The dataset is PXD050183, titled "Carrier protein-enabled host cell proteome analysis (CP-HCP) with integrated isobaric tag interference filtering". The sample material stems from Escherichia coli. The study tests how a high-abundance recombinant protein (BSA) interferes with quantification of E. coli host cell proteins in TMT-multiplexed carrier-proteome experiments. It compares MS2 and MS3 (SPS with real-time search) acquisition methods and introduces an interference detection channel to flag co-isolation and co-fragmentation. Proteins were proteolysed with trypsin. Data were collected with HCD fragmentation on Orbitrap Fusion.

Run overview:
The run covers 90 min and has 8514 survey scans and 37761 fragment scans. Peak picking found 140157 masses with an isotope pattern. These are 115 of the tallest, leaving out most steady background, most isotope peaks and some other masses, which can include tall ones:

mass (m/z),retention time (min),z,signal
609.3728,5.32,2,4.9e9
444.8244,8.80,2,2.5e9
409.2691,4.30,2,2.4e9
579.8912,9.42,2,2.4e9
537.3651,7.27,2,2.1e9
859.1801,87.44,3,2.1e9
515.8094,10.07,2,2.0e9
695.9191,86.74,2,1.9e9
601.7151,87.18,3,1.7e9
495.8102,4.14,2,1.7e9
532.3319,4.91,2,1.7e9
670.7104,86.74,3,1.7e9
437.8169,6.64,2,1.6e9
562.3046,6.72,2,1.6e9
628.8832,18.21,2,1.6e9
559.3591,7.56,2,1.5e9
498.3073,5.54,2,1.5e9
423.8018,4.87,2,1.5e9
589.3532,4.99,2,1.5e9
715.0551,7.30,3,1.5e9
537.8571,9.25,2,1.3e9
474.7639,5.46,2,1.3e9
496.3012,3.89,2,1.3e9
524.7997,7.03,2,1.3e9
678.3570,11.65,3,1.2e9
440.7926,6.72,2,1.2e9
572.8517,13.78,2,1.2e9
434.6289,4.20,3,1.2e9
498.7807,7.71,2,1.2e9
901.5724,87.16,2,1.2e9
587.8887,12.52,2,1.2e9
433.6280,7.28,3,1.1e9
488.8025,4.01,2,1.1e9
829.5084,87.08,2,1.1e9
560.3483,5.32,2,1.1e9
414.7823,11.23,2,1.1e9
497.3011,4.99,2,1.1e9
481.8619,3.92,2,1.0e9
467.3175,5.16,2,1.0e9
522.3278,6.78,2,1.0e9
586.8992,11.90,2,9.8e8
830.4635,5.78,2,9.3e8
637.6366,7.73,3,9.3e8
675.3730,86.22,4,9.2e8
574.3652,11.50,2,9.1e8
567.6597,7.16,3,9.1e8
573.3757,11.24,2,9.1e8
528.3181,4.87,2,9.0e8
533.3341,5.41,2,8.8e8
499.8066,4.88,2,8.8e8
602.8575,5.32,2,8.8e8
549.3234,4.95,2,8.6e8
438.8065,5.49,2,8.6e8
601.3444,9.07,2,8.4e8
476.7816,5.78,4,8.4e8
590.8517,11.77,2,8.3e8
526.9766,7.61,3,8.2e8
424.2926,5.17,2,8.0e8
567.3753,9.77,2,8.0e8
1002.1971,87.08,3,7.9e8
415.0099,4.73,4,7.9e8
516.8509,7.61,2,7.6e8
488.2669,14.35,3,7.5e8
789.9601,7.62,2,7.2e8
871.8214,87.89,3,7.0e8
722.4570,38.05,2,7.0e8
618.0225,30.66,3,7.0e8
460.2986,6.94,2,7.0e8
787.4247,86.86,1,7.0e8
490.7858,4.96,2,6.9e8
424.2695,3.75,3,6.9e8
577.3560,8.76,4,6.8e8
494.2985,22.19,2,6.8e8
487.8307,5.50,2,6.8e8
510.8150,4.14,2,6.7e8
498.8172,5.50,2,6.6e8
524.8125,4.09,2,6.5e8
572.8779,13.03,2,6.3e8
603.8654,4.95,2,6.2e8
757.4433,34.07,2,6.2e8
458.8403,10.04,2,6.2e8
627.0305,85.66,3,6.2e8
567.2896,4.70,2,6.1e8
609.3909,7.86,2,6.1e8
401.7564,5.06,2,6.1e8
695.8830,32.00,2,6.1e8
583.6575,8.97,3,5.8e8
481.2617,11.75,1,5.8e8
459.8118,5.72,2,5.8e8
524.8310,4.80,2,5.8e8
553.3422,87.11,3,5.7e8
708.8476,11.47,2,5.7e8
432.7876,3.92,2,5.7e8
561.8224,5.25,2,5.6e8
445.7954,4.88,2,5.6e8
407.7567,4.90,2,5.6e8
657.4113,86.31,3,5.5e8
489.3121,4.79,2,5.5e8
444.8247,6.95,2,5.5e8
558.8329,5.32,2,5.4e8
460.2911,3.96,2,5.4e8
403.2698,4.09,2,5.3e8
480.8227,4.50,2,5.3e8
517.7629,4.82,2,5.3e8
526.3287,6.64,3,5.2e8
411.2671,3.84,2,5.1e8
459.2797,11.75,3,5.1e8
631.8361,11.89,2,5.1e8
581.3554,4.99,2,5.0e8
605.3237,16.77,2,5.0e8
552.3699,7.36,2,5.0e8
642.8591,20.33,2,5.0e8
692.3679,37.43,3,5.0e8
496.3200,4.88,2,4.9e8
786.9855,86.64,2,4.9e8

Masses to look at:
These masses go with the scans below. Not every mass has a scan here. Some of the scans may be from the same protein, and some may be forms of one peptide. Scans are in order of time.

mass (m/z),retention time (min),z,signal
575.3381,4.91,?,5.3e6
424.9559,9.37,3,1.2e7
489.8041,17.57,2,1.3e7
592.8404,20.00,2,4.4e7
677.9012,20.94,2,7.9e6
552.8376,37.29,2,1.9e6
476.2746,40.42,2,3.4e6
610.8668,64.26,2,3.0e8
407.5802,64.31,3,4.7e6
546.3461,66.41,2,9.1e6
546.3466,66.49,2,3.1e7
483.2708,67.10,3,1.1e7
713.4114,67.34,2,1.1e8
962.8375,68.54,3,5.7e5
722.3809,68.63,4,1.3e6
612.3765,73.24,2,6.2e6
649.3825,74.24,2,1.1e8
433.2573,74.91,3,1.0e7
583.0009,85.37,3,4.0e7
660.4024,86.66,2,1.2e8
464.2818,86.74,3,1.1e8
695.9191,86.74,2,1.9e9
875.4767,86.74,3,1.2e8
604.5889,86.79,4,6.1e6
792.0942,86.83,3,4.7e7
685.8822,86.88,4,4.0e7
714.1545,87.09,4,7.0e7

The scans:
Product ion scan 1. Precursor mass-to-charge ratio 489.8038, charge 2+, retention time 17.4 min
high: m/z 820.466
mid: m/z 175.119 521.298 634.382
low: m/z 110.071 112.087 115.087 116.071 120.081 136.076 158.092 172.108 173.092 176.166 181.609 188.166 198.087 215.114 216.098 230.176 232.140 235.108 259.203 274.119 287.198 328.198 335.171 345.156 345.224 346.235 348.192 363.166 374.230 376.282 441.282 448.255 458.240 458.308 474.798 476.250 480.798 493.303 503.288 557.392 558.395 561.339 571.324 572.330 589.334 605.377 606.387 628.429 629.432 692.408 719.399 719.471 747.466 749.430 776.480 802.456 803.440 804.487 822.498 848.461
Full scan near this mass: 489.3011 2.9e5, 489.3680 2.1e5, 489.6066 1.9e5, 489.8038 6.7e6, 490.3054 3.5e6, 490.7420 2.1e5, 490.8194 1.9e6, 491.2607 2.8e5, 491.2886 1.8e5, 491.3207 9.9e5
Fragment annotation:
- y1, 175.119
- y2, 232.140
- y3, 345.224
- y4, 458.308
- y5, 605.377
- y6, 692.408
- b4, 634.382
- b5, 747.466
- b6, 804.487
- y1-NH3, 158.092
- y2-NH3, 215.114
- y3-NH3, 328.198
- y4-NH3, 441.282
- p-H2O(2+), 480.798
- int(SF), 235.108
- int(SFL), 348.192
- immonium R-NH3, 112.087
- immonium F, 120.081
Interpretation: [TMT6plex]-GSFLLGR
Reliability: confident, 99%
From: Tryptophanase (tnaA, P0A853)

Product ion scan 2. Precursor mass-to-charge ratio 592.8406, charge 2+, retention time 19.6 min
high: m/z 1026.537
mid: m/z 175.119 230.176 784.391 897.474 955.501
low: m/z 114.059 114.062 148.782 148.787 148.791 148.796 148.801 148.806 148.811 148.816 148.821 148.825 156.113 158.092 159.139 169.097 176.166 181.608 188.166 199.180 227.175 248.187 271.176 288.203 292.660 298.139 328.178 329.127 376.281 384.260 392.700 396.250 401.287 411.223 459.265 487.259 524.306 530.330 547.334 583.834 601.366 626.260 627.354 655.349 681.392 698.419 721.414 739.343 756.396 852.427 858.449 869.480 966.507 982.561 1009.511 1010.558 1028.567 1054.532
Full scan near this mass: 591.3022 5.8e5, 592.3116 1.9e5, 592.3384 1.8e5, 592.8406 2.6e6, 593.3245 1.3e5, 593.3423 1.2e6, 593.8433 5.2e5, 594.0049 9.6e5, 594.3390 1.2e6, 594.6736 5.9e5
Fragment annotation:
- y1, 175.119
- y2, 288.203
- y3, 401.287
- y4, 530.330
- y5, 601.366
- y6, 698.419
- y7, 858.449
- b4, 655.349
- b5, 784.391
- b6, 897.474
- b7, 1010.558
- y1-NH3, 158.092
- y2-NH3, 271.176
- y3-NH3, 384.260
- y6-NH3, 681.392
- a5, 756.396
- a6, 869.480
- a7, 982.561
- p-H2O(2+), 583.834
- int(PAE), 298.139
- int(C[Carbamidomethyl]PA), 329.127
- int(PAEL), 411.223
- int(PAELL), 524.306
Interpretation: [TMT6plex]-PC[Carbamidomethyl]PAELLR
Reliability: confident, 99%
From: Tryptophanase (tnaA, P0A853)

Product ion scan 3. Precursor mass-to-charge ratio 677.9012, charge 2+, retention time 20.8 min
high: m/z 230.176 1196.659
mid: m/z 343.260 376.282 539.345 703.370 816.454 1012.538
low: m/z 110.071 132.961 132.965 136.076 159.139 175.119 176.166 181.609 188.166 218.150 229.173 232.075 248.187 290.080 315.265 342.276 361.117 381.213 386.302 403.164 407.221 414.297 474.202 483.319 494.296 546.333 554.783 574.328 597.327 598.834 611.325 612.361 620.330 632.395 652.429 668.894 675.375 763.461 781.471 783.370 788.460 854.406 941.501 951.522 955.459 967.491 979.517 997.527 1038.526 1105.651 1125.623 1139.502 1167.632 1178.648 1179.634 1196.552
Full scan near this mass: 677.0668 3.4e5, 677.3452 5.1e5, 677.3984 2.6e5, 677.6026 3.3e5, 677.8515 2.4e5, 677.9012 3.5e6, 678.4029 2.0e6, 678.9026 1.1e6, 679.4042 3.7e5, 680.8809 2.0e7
Fragment annotation:
- y1, 376.282
- y2, 539.345
- y3, 652.429
- y4, 781.471
- y5, 941.501
- y6, 1012.538
- b1, 343.260
- b2, 414.297
- b3, 574.328
- b4, 703.370
- b5, 816.454
- b6, 979.517
- y4-H2O, 763.461
- a1, 315.265
- a2, 386.302
- a3, 546.333
- a4, 675.375
- a5, 788.460
- a6, 951.522
- p-H2O(2+), 668.894
- int(AC[Carbamidomethyl]), 232.075
- int(C[Carbamidomethyl]E), 290.080
- immonium Y, 136.076
Interpretation: [TMT6plex]-LAC[Carbamidomethyl]ELYK[TMT6plex]
Reliability: confident, 99%
From: Tryptophanase (tnaA, P0A853)

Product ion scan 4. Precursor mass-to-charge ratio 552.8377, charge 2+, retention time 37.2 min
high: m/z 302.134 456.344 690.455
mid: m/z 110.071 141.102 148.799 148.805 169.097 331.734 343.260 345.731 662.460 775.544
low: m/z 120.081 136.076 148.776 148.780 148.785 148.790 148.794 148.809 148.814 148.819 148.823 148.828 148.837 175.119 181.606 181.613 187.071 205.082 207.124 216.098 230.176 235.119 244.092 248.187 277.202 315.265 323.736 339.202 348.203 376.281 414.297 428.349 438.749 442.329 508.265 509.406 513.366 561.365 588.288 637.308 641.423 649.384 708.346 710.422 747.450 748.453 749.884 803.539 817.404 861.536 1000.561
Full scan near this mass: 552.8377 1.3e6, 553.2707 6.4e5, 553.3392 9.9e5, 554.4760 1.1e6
Fragment annotation:
- y2, 205.082
- y3, 302.134
- b1, 343.260
- b2, 456.344
- b4, 690.455
- b4(2+), 345.731
- b5, 803.539
- y2-H2O, 187.071
- a1, 315.265
- a2, 428.349
- a4, 662.460
- a5, 775.544
- int(PA-CO), 141.102
- int(PA), 169.097
- int(PH-CO), 207.124
- int(PH), 235.119
- int(LPH), 348.203
- immonium H, 110.071
Interpretation: [TMT6plex]-LLPHIPAD
Reliability: fairly confident, 90%
From: Tryptophanase (tnaA, P0A853)

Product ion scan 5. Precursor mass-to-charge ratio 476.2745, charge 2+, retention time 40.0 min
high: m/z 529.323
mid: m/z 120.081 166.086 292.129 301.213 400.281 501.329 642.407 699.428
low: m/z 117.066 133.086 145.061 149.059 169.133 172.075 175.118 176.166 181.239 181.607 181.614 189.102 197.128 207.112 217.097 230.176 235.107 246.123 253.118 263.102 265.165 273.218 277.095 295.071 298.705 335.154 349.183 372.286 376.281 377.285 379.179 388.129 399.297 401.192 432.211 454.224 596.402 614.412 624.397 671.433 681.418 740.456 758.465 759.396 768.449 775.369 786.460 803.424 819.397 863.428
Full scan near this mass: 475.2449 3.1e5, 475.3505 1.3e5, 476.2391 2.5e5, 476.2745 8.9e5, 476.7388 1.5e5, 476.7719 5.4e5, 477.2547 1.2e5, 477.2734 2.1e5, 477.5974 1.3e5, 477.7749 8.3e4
Fragment annotation:
- y1, 166.086
- y2, 253.118
- b1, 301.213
- b2, 400.281
- b3, 529.323
- b4, 642.407
- b5, 699.428
- b6, 786.460
- y2-H2O, 235.107
- y3-H2O, 292.129
- b4-H2O, 624.397
- b5-H2O, 681.418
- b6-H2O, 768.449
- a1, 273.218
- a2, 372.286
- a3, 501.329
- a4, 614.412
- a5, 671.433
- a6, 758.465
- int(GS-CO), 117.066
- int(GS), 145.061
- immonium F, 120.081
Interpretation: [TMT6plex]-AVEIGSF
Reliability: confident, 98%
From: Tryptophanase (tnaA, P0A853)

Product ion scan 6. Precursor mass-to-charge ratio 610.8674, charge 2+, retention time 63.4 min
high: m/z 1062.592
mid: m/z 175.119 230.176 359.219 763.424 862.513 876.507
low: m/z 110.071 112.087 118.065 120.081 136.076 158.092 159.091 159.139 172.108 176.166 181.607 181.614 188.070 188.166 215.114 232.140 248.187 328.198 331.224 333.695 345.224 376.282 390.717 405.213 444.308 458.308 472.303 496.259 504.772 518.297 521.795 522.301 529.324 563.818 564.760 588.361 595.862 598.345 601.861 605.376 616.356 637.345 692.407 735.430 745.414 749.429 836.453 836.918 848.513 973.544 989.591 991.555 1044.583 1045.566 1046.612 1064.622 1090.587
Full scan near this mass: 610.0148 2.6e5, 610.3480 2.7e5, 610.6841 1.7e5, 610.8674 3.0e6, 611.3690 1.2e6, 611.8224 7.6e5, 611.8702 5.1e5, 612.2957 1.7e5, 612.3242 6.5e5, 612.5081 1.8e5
Against scan 1, this peptide measures about 242.13 Da heavier. Recurring here: scan 1's y1, y2, y3, y4, y5 and y6. Shifted by that mass: scan 1's b4 to 876.507 (b6 here), b5 to 989.591 (b7 here), b6 to 1046.612 (b8 here).
Fragment annotation:
- y1, 175.119
- y2, 232.140
- y3, 345.224
- y4, 458.308
- y5, 605.376
- y6, 692.407
- y7, 749.429
- y8, 862.513
- b1, 359.219
- b2, 472.303
- b3, 529.324
- b4, 616.356
- b5, 763.424
- b6, 876.507
- b7, 989.591
- b8, 1046.612
- y1-NH3, 158.092
- y2-NH3, 215.114
- y3-NH3, 328.198
- y5-NH3, 588.361
- b4-H2O, 598.345
- b5-H2O, 745.414
- a1, 331.224
- a2, 444.308
- a5, 735.430
- a6, 848.513
- p-H2O(2+), 601.861
- int(IGSF), 405.213
- immonium R-NH3, 112.087
- immonium F, 120.081
Interpretation: [TMT6plex]-EIGSFLLGR
Reliability: confident, 99%
From: Tryptophanase (tnaA, P0A853)

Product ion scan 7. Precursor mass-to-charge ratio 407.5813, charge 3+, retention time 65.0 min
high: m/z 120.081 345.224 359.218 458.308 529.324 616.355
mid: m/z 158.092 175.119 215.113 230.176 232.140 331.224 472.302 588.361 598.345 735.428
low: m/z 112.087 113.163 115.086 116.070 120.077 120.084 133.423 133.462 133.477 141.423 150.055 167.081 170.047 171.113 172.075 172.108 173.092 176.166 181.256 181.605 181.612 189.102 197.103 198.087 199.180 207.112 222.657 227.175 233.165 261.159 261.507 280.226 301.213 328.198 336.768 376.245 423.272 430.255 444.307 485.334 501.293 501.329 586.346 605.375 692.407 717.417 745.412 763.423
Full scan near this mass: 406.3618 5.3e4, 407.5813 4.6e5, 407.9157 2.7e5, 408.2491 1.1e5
The same neutral mass as scan 6, in a different charge state, but 2 min later. Shared peaks include scan 6's b4, b5, y1, y2, y3, y4, y5 and y6.
Fragment annotation:
- y1, 175.119
- y2, 232.140
- y3, 345.224
- y4, 458.308
- y5, 605.375
- y6, 692.407
- b3, 529.324
- b4, 616.355
- b5, 763.423
- y1-NH3, 158.092
- y2-NH3, 215.113
- y3-NH3, 328.198
- b4-H2O, 598.345
- b5-H2O, 745.412
- int(IG), 171.113
- int(LL-CO), 199.180
- int(LL), 227.175
- int(FL-CO), 233.165
- int(FL), 261.159
- immonium R-NH3, 112.087
- immonium F, 120.081
Interpretation: [TMT6plex]-EIGSFLLGR
Reliability: confident, 99%
From: Tryptophanase (tnaA, P0A853)

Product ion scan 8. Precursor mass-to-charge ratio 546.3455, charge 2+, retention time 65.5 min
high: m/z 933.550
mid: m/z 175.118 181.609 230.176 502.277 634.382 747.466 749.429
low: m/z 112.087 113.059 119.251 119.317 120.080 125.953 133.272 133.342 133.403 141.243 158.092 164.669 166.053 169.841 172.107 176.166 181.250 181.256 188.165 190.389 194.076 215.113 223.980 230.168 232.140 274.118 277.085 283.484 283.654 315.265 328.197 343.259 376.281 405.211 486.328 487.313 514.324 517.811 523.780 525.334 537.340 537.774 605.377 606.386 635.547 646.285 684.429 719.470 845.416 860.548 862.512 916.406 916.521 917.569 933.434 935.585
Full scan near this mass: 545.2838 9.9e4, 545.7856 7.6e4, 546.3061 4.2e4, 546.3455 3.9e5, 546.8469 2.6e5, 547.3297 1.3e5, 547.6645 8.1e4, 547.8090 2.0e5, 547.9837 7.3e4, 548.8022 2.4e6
Relative to scan 1, this peptide measures about 113.08 Da heavier. Shared peaks include scan 1's y1, y2 and y5. Shifted by that mass: scan 1's b4 to 747.466 (b5 here), b5 to 860.548 (b6 here), b6 to 917.569 (b7 here).
Fragment annotation:
- y1, 175.118
- y2, 232.140
- y5, 605.377
- y7, 749.429
- b1, 343.259
- b3, 487.313
- b4, 634.382
- b5, 747.466
- b6, 860.548
- b7, 917.569
- y1-NH3, 158.092
- y2-NH3, 215.113
- y3-NH3, 328.197
- a1, 315.265
- a4, 606.386
- a5, 719.470
- p-H2O(2+), 537.340
- immonium R-NH3, 112.087
- immonium F, 120.080
Interpretation: [TMT6plex]-IGSFLLGR
Reliability: confident, 98%
From: Tryptophanase (tnaA, P0A853)

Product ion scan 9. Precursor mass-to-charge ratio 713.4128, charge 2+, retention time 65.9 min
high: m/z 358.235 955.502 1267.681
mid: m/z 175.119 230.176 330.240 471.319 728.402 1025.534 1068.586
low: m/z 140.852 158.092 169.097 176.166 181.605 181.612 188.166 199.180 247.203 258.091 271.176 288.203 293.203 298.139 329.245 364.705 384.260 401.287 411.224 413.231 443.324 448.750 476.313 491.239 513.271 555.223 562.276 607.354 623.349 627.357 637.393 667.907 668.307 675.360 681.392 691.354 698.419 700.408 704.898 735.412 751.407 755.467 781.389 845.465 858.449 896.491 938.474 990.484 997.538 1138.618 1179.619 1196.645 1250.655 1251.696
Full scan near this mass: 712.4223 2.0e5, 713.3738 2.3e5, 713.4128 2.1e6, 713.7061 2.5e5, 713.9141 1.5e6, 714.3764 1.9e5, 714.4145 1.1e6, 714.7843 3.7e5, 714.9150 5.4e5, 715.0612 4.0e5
Compared with scan 2, this peptide measures about 241.14 Da heavier. The peaks in common include scan 2's y1, y2, y3, y6 and y7. Moved by the same mass: scan 2's b4 to 896.491 (b6 here), b5 to 1025.534 (b7 here), b6 to 1138.618 (b8 here), b7 to 1251.696 (b9 here).
Fragment annotation:
- y1, 175.119
- y2, 288.203
- y3, 401.287
- y6, 698.419
- y7, 858.449
- y8, 955.502
- y9, 1068.586
- b4, 728.402
- b6, 896.491
- b7, 1025.534
- b8, 1138.618
- b9, 1251.696
- y1-NH3, 158.092
- y2-NH3, 271.176
- y3-NH3, 384.260
- y6-NH3, 681.392
- y8-NH3, 938.474
- a7, 997.538
- p-NH3(2+), 704.898
- int(PA), 169.097
- int(PC[Carbamidomethyl]), 258.091
- int(PAE), 298.139
- int(PAEL), 411.224
- int(PC[Carbamidomethyl]PAE), 555.223
- int(PC[Carbamidomethyl]PAEL), 668.307
Interpretation: [TMT6plex]-QLPC[Carbamidomethyl]PAELLR
Reliability: confident, 99%
From: Tryptophanase (tnaA, P0A853)

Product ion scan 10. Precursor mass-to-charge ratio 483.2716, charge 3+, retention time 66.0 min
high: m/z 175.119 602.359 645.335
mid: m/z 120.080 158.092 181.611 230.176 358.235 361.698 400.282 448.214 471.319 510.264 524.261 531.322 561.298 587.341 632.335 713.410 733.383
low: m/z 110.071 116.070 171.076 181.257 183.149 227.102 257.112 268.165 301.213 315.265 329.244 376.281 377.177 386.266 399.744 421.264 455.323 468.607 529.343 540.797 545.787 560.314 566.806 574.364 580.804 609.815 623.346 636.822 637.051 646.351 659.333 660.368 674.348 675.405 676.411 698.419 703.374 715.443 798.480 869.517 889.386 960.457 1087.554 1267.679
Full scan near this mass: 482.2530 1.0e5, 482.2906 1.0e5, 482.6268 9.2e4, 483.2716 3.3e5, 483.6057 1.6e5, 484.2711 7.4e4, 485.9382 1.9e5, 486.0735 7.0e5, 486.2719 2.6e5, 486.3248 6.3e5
Fragment annotation:
- y1, 175.119
- y5, 623.346
- y9(2+), 545.787
- b1, 358.235
- b2, 471.319
- y1-NH3, 158.092
- y6-NH3, 703.374
- y8-NH3, 960.457
Interpretation: [TMT6plex]-QLPC[Carbamidomethyl]PAELLR and a sodium ion in place of a proton (+21.982 Da), position not fixed by the fragments
Reliability: tentative, 40%
From: Tryptophanase (tnaA, P0A853), if the peptide is right

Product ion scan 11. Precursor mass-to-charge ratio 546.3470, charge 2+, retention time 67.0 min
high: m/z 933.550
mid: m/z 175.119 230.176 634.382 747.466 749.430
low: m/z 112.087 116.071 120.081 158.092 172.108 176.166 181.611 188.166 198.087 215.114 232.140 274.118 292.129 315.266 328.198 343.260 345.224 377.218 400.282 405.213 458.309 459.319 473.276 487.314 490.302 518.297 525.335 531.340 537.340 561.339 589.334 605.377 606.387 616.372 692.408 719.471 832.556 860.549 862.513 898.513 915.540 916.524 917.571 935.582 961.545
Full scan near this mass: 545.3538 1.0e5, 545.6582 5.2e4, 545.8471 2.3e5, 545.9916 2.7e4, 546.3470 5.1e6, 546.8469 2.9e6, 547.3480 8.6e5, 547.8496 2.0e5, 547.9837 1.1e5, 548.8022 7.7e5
Same precursor as scan 8, but 2 min later. The peaks in common include that scan's b4, b5, b6, b7, y1, y2, y5 and y7.
Fragment annotation:
- y1, 175.119
- y2, 232.140
- y3, 345.224
- y4, 458.309
- y5, 605.377
- y6, 692.408
- y7, 749.430
- b1, 343.260
- b2, 400.282
- b3, 487.314
- b4, 634.382
- b5, 747.466
- b6, 860.549
- b7, 917.571
- y1-NH3, 158.092
- y2-NH3, 215.114
- y3-NH3, 328.198
- b4-H2O, 616.372
- a1, 315.266
- a3, 459.319
- a4, 606.387
- a5, 719.471
- a6, 832.556
- p-H2O(2+), 537.340
- int(GSF-H2O), 274.118
- int(GSF), 292.129
- int(GSFL), 405.213
- immonium R-NH3, 112.087
- immonium F, 120.081
Interpretation: [TMT6plex]-IGSFLLGR
Reliability: confident, 99%
From: Tryptophanase (tnaA, P0A853)

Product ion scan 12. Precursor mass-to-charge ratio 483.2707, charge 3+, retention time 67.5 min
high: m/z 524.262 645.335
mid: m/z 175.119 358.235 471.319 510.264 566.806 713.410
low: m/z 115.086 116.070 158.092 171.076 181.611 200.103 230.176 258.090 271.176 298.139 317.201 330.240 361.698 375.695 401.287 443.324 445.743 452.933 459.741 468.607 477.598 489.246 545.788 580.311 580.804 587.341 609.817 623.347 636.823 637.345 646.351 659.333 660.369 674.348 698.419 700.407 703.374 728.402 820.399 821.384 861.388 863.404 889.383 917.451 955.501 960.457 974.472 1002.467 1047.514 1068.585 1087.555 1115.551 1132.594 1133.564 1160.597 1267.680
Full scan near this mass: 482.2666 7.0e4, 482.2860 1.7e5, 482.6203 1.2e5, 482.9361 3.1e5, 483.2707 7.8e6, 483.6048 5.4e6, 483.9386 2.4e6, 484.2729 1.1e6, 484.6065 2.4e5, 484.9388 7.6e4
Against scan 9, the neutral mass is about 21.98 Da heavier. Recurring here: scan 9's b4, y1 and y3. Shifted by that mass: that scan's b7 to 1047.514, b8 to 1160.597.
Fragment annotation:
- y1, 175.119
- y3, 401.287
- y5, 623.347
- y8(2+), 489.246
- y9(2+), 545.788
- b1, 358.235
- b2, 471.319
- b4, 728.402
- b7, 1047.514
- b8, 1160.597
- y1-NH3, 158.092
- y2-NH3, 271.176
- y6-NH3, 703.374
- y7-NH3, 863.404
- y8-NH3, 960.457
- a1, 330.240
- a2, 443.324
- a4, 700.407
- a8, 1132.594
- p-NH3(3+), 477.598
Interpretation: [TMT6plex]-QLPC[Carbamidomethyl]PAELLR + a sodium ion in place of a proton (+21.982 Da) (site open)
Reliability: fairly confident, 90%
From: Tryptophanase (tnaA, P0A853)

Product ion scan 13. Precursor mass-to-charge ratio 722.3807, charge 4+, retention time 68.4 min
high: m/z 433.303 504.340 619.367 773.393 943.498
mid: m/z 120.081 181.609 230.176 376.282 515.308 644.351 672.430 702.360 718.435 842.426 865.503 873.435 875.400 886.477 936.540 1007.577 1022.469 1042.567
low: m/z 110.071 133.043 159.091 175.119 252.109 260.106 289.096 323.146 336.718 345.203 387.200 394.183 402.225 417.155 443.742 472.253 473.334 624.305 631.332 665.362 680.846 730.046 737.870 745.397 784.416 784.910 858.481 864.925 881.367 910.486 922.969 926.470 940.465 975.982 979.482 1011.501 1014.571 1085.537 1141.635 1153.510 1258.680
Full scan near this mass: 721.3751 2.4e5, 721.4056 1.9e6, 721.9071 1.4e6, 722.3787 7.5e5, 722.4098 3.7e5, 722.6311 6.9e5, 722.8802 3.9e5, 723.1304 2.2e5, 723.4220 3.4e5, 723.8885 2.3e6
Fragment annotation:
- y1, 376.282
- y2, 433.303
- y3, 504.340
- y4, 619.367
- y5, 718.435
- y6, 865.503
- y7, 936.540
- y8, 1007.577
- y11, 1258.680
- y12(2+), 665.362
- y15(2+), 873.435
- y16(2+), 922.969
- b1, 345.203
- b2, 402.225
- b3, 515.308
- b4, 644.351
- b5, 773.393
- b6, 886.477
- b7, 943.498
- b8, 1042.567
- b9, 1141.635
- b16(2+), 940.465
- b17(2+), 975.982
- b18(2+), 1011.501
- y14-H2O(2+), 784.416
- y14-NH3(2+), 784.910
- y15-NH3(2+), 864.925
- a5, 745.397
- a6, 858.481
- a8, 1014.571
- int(GGH), 252.109
- int(VC[Carbamidomethyl]), 260.106
- int(C[Carbamidomethyl]Q), 289.096
- int(AGGH), 323.146
- int(C[Carbamidomethyl]QQ), 417.155
- immonium H, 110.071
- immonium F, 120.081
- immonium C(cam), 133.043
Interpretation: [TMT6plex]-DGLEEIGVVC[Carbamidomethyl]QQAGGHAAFVDAGK[TMT6plex]
Reliability: confident, 99%
From: Tryptophanase (tnaA, P0A853)

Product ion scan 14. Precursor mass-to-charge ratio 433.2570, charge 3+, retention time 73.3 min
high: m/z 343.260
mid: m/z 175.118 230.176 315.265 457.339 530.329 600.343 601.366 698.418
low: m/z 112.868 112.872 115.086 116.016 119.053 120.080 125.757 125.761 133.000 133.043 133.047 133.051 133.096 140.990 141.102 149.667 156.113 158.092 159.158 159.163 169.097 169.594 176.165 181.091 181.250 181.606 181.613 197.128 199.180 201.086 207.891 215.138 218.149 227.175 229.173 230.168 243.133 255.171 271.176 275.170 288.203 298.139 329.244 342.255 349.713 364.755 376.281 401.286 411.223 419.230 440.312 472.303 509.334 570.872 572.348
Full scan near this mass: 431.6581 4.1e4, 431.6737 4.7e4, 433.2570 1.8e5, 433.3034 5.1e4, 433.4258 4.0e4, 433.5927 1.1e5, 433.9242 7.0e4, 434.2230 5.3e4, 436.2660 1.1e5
Relative to scan 2, the neutral mass is about 113.08 Da heavier. Shared peaks include scan 2's y1, y2, y3, y4, y5 and y6.
Fragment annotation:
- y1, 175.118
- y2, 288.203
- y3, 401.286
- y4, 530.329
- y5, 601.366
- y6, 698.418
- y6(2+), 349.713
- b3, 600.343
- y1-NH3, 158.092
- y2-NH3, 271.176
- int(PA-CO), 141.102
- int(PA), 169.097
- int(LL-CO), 199.180
- int(AE), 201.086
- int(EL-CO), 215.138
- int(LL), 227.175
- int(EL), 243.133
- int(PAE), 298.139
- int(PAEL), 411.223
- immonium C(cam), 133.043
- tag ion, 230.168
Interpretation: [TMT6plex]-LPC[Carbamidomethyl]PAELLR
Reliability: confident, 99%
From: Tryptophanase (tnaA, P0A853)

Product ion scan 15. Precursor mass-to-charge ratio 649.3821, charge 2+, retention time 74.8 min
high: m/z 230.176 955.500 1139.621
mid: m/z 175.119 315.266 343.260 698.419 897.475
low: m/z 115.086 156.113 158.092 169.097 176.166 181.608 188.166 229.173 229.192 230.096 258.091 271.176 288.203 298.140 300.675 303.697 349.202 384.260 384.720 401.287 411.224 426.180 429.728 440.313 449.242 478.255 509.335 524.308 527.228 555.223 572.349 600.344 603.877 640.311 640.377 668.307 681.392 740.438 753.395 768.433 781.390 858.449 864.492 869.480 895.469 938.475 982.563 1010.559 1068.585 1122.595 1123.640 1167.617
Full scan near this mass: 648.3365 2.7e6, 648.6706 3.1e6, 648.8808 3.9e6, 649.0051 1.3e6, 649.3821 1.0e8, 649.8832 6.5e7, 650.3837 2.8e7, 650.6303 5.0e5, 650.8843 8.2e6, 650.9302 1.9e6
The same neutral mass as scan 14, in a different charge state, but 2 min later. The peaks in common include scan 14's b3, y1, y2, y3 and y6.
Fragment annotation:
- y1, 175.119
- y2, 288.203
- y3, 401.287
- y6, 698.419
- y7, 858.449
- y7(2+), 429.728
- y8, 955.500
- y8(2+), 478.255
- b2, 440.313
- b3, 600.344
- b5, 768.433
- b6, 897.475
- b7, 1010.559
- b8, 1123.640
- y1-NH3, 158.092
- y2-NH3, 271.176
- y3-NH3, 384.260
- y6-NH3, 681.392
- y8-NH3, 938.475
- a3, 572.349
- a6, 869.480
- a7, 982.563
- p-H2O(2+), 640.377
- int(PA), 169.097
- int(PC[Carbamidomethyl]-CO), 230.096
- int(PC[Carbamidomethyl]), 258.091
- int(PAE), 298.140
- int(PAEL), 411.224
- int(PC[Carbamidomethyl]PA), 426.180
- int(PAELL), 524.308
- int(PC[Carbamidomethyl]PAE), 555.223
- int(PC[Carbamidomethyl]PAEL), 668.307
Interpretation: [TMT6plex]-LPC[Carbamidomethyl]PAELLR
Reliability: confident, 99%
From: Tryptophanase (tnaA, P0A853)

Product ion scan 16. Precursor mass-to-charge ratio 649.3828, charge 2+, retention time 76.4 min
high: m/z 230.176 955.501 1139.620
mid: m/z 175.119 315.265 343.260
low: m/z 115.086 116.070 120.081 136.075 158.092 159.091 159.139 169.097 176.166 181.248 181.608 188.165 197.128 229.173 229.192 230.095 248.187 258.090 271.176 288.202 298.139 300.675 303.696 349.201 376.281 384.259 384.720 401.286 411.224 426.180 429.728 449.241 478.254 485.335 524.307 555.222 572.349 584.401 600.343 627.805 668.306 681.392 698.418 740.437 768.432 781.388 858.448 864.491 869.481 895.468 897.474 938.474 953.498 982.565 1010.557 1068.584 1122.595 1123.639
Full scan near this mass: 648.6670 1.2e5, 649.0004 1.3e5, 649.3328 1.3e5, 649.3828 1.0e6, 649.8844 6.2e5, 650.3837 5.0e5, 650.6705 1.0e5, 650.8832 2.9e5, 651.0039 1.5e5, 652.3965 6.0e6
Same precursor as scan 15, but 2 min later. The peaks in common include scan 15's y1, y2, y3, y6, y7, y7(2+), y8 and y8(2+).
Fragment annotation:
- y1, 175.119
- y2, 288.202
- y3, 401.286
- y6, 698.418
- y7, 858.448
- y7(2+), 429.728
- y8, 955.501
- y8(2+), 478.254
- b5, 768.432
- b6, 897.474
- b7, 1010.557
- b8, 1123.639
- y1-NH3, 158.092
- y2-NH3, 271.176
- y3-NH3, 384.259
- y6-NH3, 681.392
- y8-NH3, 938.474
- int(PA), 169.097
- int(PC[Carbamidomethyl]-CO), 230.095
- int(PC[Carbamidomethyl]), 258.090
- int(PAE), 298.139
- int(PAEL), 411.224
- int(PC[Carbamidomethyl]PA), 426.180
- int(PAELL), 524.307
- int(PC[Carbamidomethyl]PAE), 555.222
- int(PC[Carbamidomethyl]PAEL), 668.306
Interpretation: [TMT6plex]-LPC[Carbamidomethyl]PAELLR
Reliability: confident, 99%
From: Tryptophanase (tnaA, P0A853)

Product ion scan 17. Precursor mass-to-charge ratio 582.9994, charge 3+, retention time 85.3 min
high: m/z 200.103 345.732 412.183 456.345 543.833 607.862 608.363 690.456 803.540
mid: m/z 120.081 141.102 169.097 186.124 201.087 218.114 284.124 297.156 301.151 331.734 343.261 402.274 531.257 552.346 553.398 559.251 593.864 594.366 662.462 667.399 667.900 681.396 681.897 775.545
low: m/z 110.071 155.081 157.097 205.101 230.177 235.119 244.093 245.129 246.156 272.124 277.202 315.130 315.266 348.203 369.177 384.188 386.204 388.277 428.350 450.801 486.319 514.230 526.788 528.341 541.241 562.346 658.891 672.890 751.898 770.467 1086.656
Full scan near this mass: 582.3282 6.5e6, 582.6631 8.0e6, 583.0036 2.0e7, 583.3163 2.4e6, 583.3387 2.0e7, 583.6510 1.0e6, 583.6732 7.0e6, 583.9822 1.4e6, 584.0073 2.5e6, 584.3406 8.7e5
Relative to scan 4, the neutral mass is about 642.32 Da heavier. The peaks in common include scan 4's b1, b2, b4, b4(2+) and b5.
Fragment annotation:
- y2, 218.114
- y4, 386.204
- b1, 343.261
- b2, 456.345
- b3, 553.398
- b4, 690.456
- b4(2+), 345.732
- b5, 803.540
- b5(2+), 402.274
- b6(2+), 450.801
- b7(2+), 486.319
- b8, 1086.656
- b8(2+), 543.833
- b9(2+), 607.862
- b10(2+), 681.396
- y2-H2O, 200.103
- y2-NH3, 201.087
- y3-NH3, 272.124
- y4-NH3, 369.177
- b10-NH3(2+), 672.890
- a1, 315.266
- a2, 428.350
- a4, 662.462
- a5, 775.545
- int(PA-CO), 141.102
- int(PA), 169.097
- int(PH), 235.119
- int(DQ), 244.093
- int(FP), 245.129
- int(PAD), 284.124
- int(PAQ), 297.156
- int(ADQ), 315.130
- int(LPH), 348.203
- int(PADQ), 412.183
- int(PADQF), 559.251
- immonium H, 110.071
- immonium F, 120.081
- b9(2+)+i, 608.363
- b10(2+)+i, 681.897
Interpretation: [TMT6plex]-LLPHIPADQFPAQA
Reliability: confident, 99%
From: Tryptophanase (tnaA, P0A853)

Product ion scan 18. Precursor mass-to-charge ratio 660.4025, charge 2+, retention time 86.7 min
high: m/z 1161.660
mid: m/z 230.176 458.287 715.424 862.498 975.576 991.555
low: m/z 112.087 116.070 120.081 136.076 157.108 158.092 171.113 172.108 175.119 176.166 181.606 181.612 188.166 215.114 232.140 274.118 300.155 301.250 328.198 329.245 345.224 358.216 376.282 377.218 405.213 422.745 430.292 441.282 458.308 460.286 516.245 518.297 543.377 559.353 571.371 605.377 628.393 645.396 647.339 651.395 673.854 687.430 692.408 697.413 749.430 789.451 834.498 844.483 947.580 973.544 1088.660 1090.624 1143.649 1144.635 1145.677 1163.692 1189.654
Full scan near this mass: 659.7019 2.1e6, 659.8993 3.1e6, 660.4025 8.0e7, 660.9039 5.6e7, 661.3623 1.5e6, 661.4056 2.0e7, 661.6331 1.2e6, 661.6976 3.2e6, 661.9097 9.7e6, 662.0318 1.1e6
Relative to scan 7, the neutral mass is about 99.07 Da heavier. Shared peaks include scan 7's y1, y2, y3, y4, y5 and y6. Shifted by that mass: that scan's b3 to 628.393 (b4 here), b4 to 715.424 (b5 here).
Fragment annotation:
- y1, 175.119
- y2, 232.140
- y3, 345.224
- y4, 458.308
- y5, 605.377
- y6, 692.408
- y7, 749.430
- y9, 991.555
- b3, 571.371
- b4, 628.393
- b5, 715.424
- b7, 975.576
- b8, 1088.660
- b9, 1145.677
- y1-H2O, 157.108
- y1-NH3, 158.092
- y2-NH3, 215.114
- y3-NH3, 328.198
- y4-NH3, 441.282
- y9-H2O, 973.544
- b5-H2O, 697.413
- b6-H2O, 844.483
- a7, 947.580
- p-H2O(2+), 651.395
- int(IG), 171.113
- int(EIG), 300.155
- int(IGSF), 405.213
- immonium R-NH3, 112.087
- immonium F, 120.081
Interpretation: [TMT6plex]-VEIGSFLLGR
Reliability: confident, 99%
From: Tryptophanase (tnaA, P0A853)

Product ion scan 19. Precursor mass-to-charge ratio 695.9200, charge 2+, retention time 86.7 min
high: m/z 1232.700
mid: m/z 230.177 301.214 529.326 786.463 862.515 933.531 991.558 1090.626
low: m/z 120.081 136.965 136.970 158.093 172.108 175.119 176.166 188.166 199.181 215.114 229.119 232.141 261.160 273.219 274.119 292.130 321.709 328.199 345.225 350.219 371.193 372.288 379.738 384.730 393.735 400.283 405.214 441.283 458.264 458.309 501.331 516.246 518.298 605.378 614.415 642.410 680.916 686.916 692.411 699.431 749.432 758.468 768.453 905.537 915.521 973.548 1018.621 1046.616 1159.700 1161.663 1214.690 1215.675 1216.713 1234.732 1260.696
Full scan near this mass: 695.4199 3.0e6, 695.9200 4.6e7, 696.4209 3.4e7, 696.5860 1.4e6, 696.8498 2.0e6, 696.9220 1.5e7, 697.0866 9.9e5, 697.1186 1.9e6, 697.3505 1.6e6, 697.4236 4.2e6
Relative to scan 18, the neutral mass is about 71.03 Da heavier. The peaks in common include that scan's y1, y2, y3, y4, y5, y6, y7 and y9. Moved by the same mass: that scan's b3 to 642.410 (b4 here), b4 to 699.431 (b5 here), b5 to 786.463 (b6 here), b7 to 1046.616 (b8 here), b8 to 1159.700 (b9 here).
Fragment annotation:
- y1, 175.119
- y2, 232.141
- y3, 345.225
- y4, 458.309
- y5, 605.378
- y6, 692.411
- y7, 749.432
- y8, 862.515
- y9, 991.558
- y10, 1090.626
- b4, 642.410
- b5, 699.431
- b6, 786.463
- b7, 933.531
- b8, 1046.616
- b9, 1159.700
- b10, 1216.713
- y1-NH3, 158.093
- y2-NH3, 215.114
- y3-NH3, 328.199
- y4-NH3, 441.283
- y9-H2O, 973.548
- b6-H2O, 768.453
- b7-H2O, 915.521
- a7, 905.537
- a8, 1018.621
- p-H2O(2+), 686.916
- int(VE), 229.119
- int(FL), 261.160
- int(GSF-H2O), 274.119
- int(GSF), 292.130
- int(IGSF), 405.214
- immonium F, 120.081
Interpretation: [TMT6plex]-AVEIGSFLLGR
Reliability: confident, 99%
From: Tryptophanase (tnaA, P0A853)

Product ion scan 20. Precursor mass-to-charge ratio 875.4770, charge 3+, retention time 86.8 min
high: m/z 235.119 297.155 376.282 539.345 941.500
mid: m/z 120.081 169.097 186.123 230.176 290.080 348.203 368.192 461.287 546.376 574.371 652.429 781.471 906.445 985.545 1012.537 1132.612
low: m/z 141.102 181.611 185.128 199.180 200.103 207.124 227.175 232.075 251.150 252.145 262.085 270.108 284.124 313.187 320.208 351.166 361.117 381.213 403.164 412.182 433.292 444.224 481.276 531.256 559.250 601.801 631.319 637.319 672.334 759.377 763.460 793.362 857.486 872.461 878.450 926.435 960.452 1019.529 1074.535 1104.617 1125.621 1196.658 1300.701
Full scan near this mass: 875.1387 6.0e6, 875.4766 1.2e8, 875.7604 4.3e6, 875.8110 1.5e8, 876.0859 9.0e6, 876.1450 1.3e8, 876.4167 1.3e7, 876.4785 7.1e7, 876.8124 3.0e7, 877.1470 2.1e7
Against scan 3, the neutral mass is about 1269.62 Da heavier. The peaks in common include scan 3's y1, y2, y3, y4, y5 and y6.
Fragment annotation:
- y1, 376.282
- y2, 539.345
- y3, 652.429
- y4, 781.471
- y5, 941.500
- y6, 1012.537
- y7, 1125.621
- y8, 1196.658
- b2, 227.175
- b4, 461.287
- b5, 574.371
- b8, 857.486
- b9, 985.545
- b10, 1132.612
- b12, 1300.701
- y4-H2O, 763.460
- a2, 199.180
- a4, 433.292
- a5, 546.376
- a10, 1104.617
- int(PA-CO), 141.102
- int(PA), 169.097
- int(AL), 185.128
- int(AQ), 200.103
- int(PH-CO), 207.124
- int(AC[Carbamidomethyl]), 232.075
- int(PH), 235.119
- int(HI), 251.150
- int(C[Carbamidomethyl]E-CO), 262.085
- int(PAD), 284.124
- int(C[Carbamidomethyl]E), 290.080
- int(PAQ), 297.155
- int(QAL), 313.187
- int(LPH), 348.203
- int(AC[Carbamidomethyl]E), 361.117
- int(PAQA), 368.192
- int(C[Carbamidomethyl]EL), 403.164
- int(PADQ), 412.182
- int(QFPA), 444.224
- int(PAQAL), 481.276
- int(PADQF), 559.250
- int(PHIPAD), 631.319
- immonium F, 120.081
Interpretation: LLPHIPADQFPAQALAC[Carbamidomethyl]ELYK[TMT6plex]
Reliability: confident, 99%
From: Tryptophanase (tnaA, P0A853)

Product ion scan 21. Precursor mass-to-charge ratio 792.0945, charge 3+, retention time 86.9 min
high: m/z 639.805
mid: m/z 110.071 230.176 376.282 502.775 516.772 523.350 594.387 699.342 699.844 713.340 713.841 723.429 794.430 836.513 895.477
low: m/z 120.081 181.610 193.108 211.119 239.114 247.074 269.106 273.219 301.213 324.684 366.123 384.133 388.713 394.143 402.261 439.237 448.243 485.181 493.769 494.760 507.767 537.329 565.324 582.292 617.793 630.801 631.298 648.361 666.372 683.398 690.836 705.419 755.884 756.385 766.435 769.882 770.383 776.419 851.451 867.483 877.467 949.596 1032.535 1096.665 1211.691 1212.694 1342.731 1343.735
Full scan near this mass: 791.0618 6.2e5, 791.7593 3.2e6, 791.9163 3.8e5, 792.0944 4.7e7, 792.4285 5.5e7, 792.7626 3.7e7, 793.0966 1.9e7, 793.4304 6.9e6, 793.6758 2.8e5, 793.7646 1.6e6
Fragment annotation:
- y1, 376.282
- y2, 523.350
- y3, 594.387
- y4, 723.429
- y5, 836.513
- y6, 949.596
- y7, 1096.665
- y8, 1211.691
- y9, 1342.731
- b1, 301.213
- b2, 402.261
- b3, 565.324
- b4, 666.372
- b5, 794.430
- b6, 895.477
- b7, 1032.535
- b7(2+), 516.772
- b8(2+), 582.292
- b9(2+), 639.805
- b10(2+), 713.340
- b11(2+), 769.882
- y4-H2O, 705.419
- b4-H2O, 648.361
- b5-H2O, 776.419
- b6-H2O, 877.467
- b7-H2O(2+), 507.767
- b9-H2O(2+), 630.801
- b9-NH3(2+), 631.298
- a1, 273.219
- a3, 537.329
- a5, 766.435
- a6, 867.483
- int(TH-CO), 211.119
- int(TH), 239.114
- int(MD), 247.074
- int(HM), 269.106
- int(HMD), 384.133
- int(MDF), 394.143
- int(THMD), 485.181
- immonium H, 110.071
- immonium F, 120.081
- b10(2+)+i, 713.841
- b11(2+)+i, 770.383
- y8+i, 1212.694
- y9+i, 1343.735
Interpretation: [TMT6plex]-ATYTQTHMDFIIEAFK[TMT6plex]
Reliability: confident, 99%
From: Tryptophanase (tnaA, P0A853)

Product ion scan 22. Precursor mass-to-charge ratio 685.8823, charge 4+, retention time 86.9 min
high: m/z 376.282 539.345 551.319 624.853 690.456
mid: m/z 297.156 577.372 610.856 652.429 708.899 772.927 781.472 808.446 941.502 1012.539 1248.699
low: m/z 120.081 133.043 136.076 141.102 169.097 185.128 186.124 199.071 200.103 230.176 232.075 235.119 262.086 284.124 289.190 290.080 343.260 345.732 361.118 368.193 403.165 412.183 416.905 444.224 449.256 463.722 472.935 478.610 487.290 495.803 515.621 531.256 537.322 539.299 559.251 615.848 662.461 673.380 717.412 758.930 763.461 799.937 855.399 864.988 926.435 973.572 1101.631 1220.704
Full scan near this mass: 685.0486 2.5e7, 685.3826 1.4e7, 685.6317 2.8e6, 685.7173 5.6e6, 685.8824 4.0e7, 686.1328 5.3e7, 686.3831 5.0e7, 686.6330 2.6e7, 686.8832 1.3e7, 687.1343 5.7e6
Relative to scan 20, this peptide measures about 116.09 Da heavier. The peaks in common include scan 20's y1, y2, y3, y4, y5 and y6. Shifted by that mass: scan 20's b2 to 343.260 (b1 here), b4 to 577.372 (b3 here), b5 to 690.456 (b4 here), b8 to 973.572 (b7 here), b9 to 1101.631 (b8 here).
Fragment annotation:
- y1, 376.282
- y2, 539.345
- y3, 652.429
- y4, 781.472
- y5, 941.502
- y6, 1012.539
- b1, 343.260
- b3, 577.372
- b3(2+), 289.190
- b4, 690.456
- b4(2+), 345.732
- b7, 973.572
- b7(2+), 487.290
- b8, 1101.631
- b8(2+), 551.319
- b9, 1248.699
- b9(2+), 624.853
- b10(2+), 673.380
- b11(2+), 708.899
- b12(2+), 772.927
- b13(2+), 808.446
- b14(2+), 864.988
- y4-H2O, 763.461
- b9-H2O(2+), 615.848
- b13-NH3(2+), 799.937
- a4, 662.461
- a9, 1220.704
- int(PA-CO), 141.102
- int(PA), 169.097
- int(AL), 185.128
- int(AQ), 200.103
- int(AC[Carbamidomethyl]), 232.075
- int(PH), 235.119
- int(C[Carbamidomethyl]E-CO), 262.086
- int(PAD), 284.124
- int(C[Carbamidomethyl]E), 290.080
- int(PAQ), 297.156
- int(AC[Carbamidomethyl]E), 361.118
- int(PAQA), 368.193
- int(C[Carbamidomethyl]EL), 403.165
- int(PADQ), 412.183
- int(QFPA), 444.224
- int(PADQF), 559.251
- immonium F, 120.081
- immonium C(cam), 133.043
- immonium Y, 136.076
Interpretation: [TMT6plex]-LPHIPADQFPAQALAC[Carbamidomethyl]ELYK[TMT6plex]
Reliability: confident, 99%
From: Tryptophanase (tnaA, P0A853)

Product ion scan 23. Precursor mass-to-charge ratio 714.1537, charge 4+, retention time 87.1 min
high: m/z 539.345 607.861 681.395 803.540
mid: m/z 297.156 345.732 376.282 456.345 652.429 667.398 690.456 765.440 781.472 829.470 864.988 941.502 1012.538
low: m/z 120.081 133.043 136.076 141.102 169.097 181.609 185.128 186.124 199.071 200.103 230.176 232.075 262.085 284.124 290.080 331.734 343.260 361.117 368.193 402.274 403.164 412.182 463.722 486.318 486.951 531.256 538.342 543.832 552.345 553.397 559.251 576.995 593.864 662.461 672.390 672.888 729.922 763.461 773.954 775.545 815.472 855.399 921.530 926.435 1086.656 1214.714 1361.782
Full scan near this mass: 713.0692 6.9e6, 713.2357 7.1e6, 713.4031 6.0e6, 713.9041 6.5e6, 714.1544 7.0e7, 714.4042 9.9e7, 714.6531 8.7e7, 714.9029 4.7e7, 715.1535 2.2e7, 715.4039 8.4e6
Against scan 20, the neutral mass is about 229.18 Da heavier. The peaks in common include that scan's y1, y2, y3, y4, y5 and y6. Moved by the same mass: scan 20's b2 to 456.345, b4 to 690.456, b5 to 803.540, b8 to 1086.656, b9 to 1214.714.
Fragment annotation:
- y1, 376.282
- y2, 539.345
- y3, 652.429
- y4, 781.472
- y5, 941.502
- y6, 1012.538
- b1, 343.260
- b2, 456.345
- b3, 553.397
- b4, 690.456
- b4(2+), 345.732
- b5, 803.540
- b5(2+), 402.274
- b7(2+), 486.318
- b8, 1086.656
- b8(2+), 543.832
- b9, 1214.714
- b9(2+), 607.861
- b10, 1361.782
- b10(2+), 681.395
- b11(2+), 729.922
- b12(2+), 765.440
- b13(2+), 829.470
- b14(2+), 864.988
- b15(2+), 921.530
- y4-H2O, 763.461
- b10-H2O(2+), 672.390
- b10-NH3(2+), 672.888
- a4, 662.461
- a5, 775.545
- int(PA-CO), 141.102
- int(PA), 169.097
- int(AL), 185.128
- int(AQ), 200.103
- int(AC[Carbamidomethyl]), 232.075
- int(C[Carbamidomethyl]E-CO), 262.085
- int(PAD), 284.124
- int(C[Carbamidomethyl]E), 290.080
- int(PAQ), 297.156
- int(AC[Carbamidomethyl]E), 361.117
- int(PAQA), 368.193
- int(C[Carbamidomethyl]EL), 403.164
- int(PADQ), 412.182
- int(PADQF), 559.251
- immonium F, 120.081
- immonium C(cam), 133.043
- immonium Y, 136.076
Interpretation: [TMT6plex]-LLPHIPADQFPAQALAC[Carbamidomethyl]ELYK[TMT6plex]
Reliability: confident, 99%
From: Tryptophanase (tnaA, P0A853)

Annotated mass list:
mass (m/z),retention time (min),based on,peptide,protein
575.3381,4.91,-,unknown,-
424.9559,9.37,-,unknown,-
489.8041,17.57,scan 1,[TMT6plex]-GSFLLGR,tnaA
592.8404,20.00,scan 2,[TMT6plex]-PC[Carbamidomethyl]PAELLR,tnaA
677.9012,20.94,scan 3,[TMT6plex]-LAC[Carbamidomethyl]ELYK[TMT6plex],tnaA
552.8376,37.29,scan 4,[TMT6plex]-LLPHIPAD,tnaA
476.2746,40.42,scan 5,[TMT6plex]-AVEIGSF,tnaA
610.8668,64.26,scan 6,[TMT6plex]-EIGSFLLGR,tnaA
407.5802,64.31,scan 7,[TMT6plex]-EIGSFLLGR,tnaA
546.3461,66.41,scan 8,[TMT6plex]-IGSFLLGR,tnaA
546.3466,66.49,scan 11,[TMT6plex]-IGSFLLGR,tnaA
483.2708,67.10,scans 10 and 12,[TMT6plex]-QLPC[Carbamidomethyl]PAELLR with a sodium ion in place of a proton (+21.982 Da) (unlocalised),tnaA
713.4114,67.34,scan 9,[TMT6plex]-QLPC[Carbamidomethyl]PAELLR,tnaA
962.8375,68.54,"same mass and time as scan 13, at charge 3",[TMT6plex]-DGLEEIGVVC[Carbamidomethyl]QQAGGHAAFVDAGK[TMT6plex],tnaA
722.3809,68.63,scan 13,[TMT6plex]-DGLEEIGVVC[Carbamidomethyl]QQAGGHAAFVDAGK[TMT6plex],tnaA
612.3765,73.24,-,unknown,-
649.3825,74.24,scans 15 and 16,[TMT6plex]-LPC[Carbamidomethyl]PAELLR,tnaA
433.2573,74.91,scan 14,[TMT6plex]-LPC[Carbamidomethyl]PAELLR,tnaA
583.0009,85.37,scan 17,[TMT6plex]-LLPHIPADQFPAQA,tnaA
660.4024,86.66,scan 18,[TMT6plex]-VEIGSFLLGR,tnaA
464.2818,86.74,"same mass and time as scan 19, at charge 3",[TMT6plex]-AVEIGSFLLGR,tnaA
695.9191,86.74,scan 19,[TMT6plex]-AVEIGSFLLGR,tnaA
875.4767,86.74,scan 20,LLPHIPADQFPAQALAC[Carbamidomethyl]ELYK[TMT6plex],tnaA
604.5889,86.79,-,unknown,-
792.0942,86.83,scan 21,[TMT6plex]-ATYTQTHMDFIIEAFK[TMT6plex],tnaA
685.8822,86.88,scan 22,[TMT6plex]-LPHIPADQFPAQALAC[Carbamidomethyl]ELYK[TMT6plex],tnaA
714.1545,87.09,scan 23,[TMT6plex]-LLPHIPADQFPAQALAC[Carbamidomethyl]ELYK[TMT6plex],tnaA

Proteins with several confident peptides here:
- Scans 1, 2, 3, 4, 5, 6, 7, 8, 9, 11, 12, 13, 14, 15, 16, 17, 18, 19, 20, 21, 22 and 23: 16 peptides of Tryptophanase (tnaA, P0A853). These scans cover residues 343-387, 393-403, 410-419 and 425-440 of its 471 residues. Scan 10 may belong here too.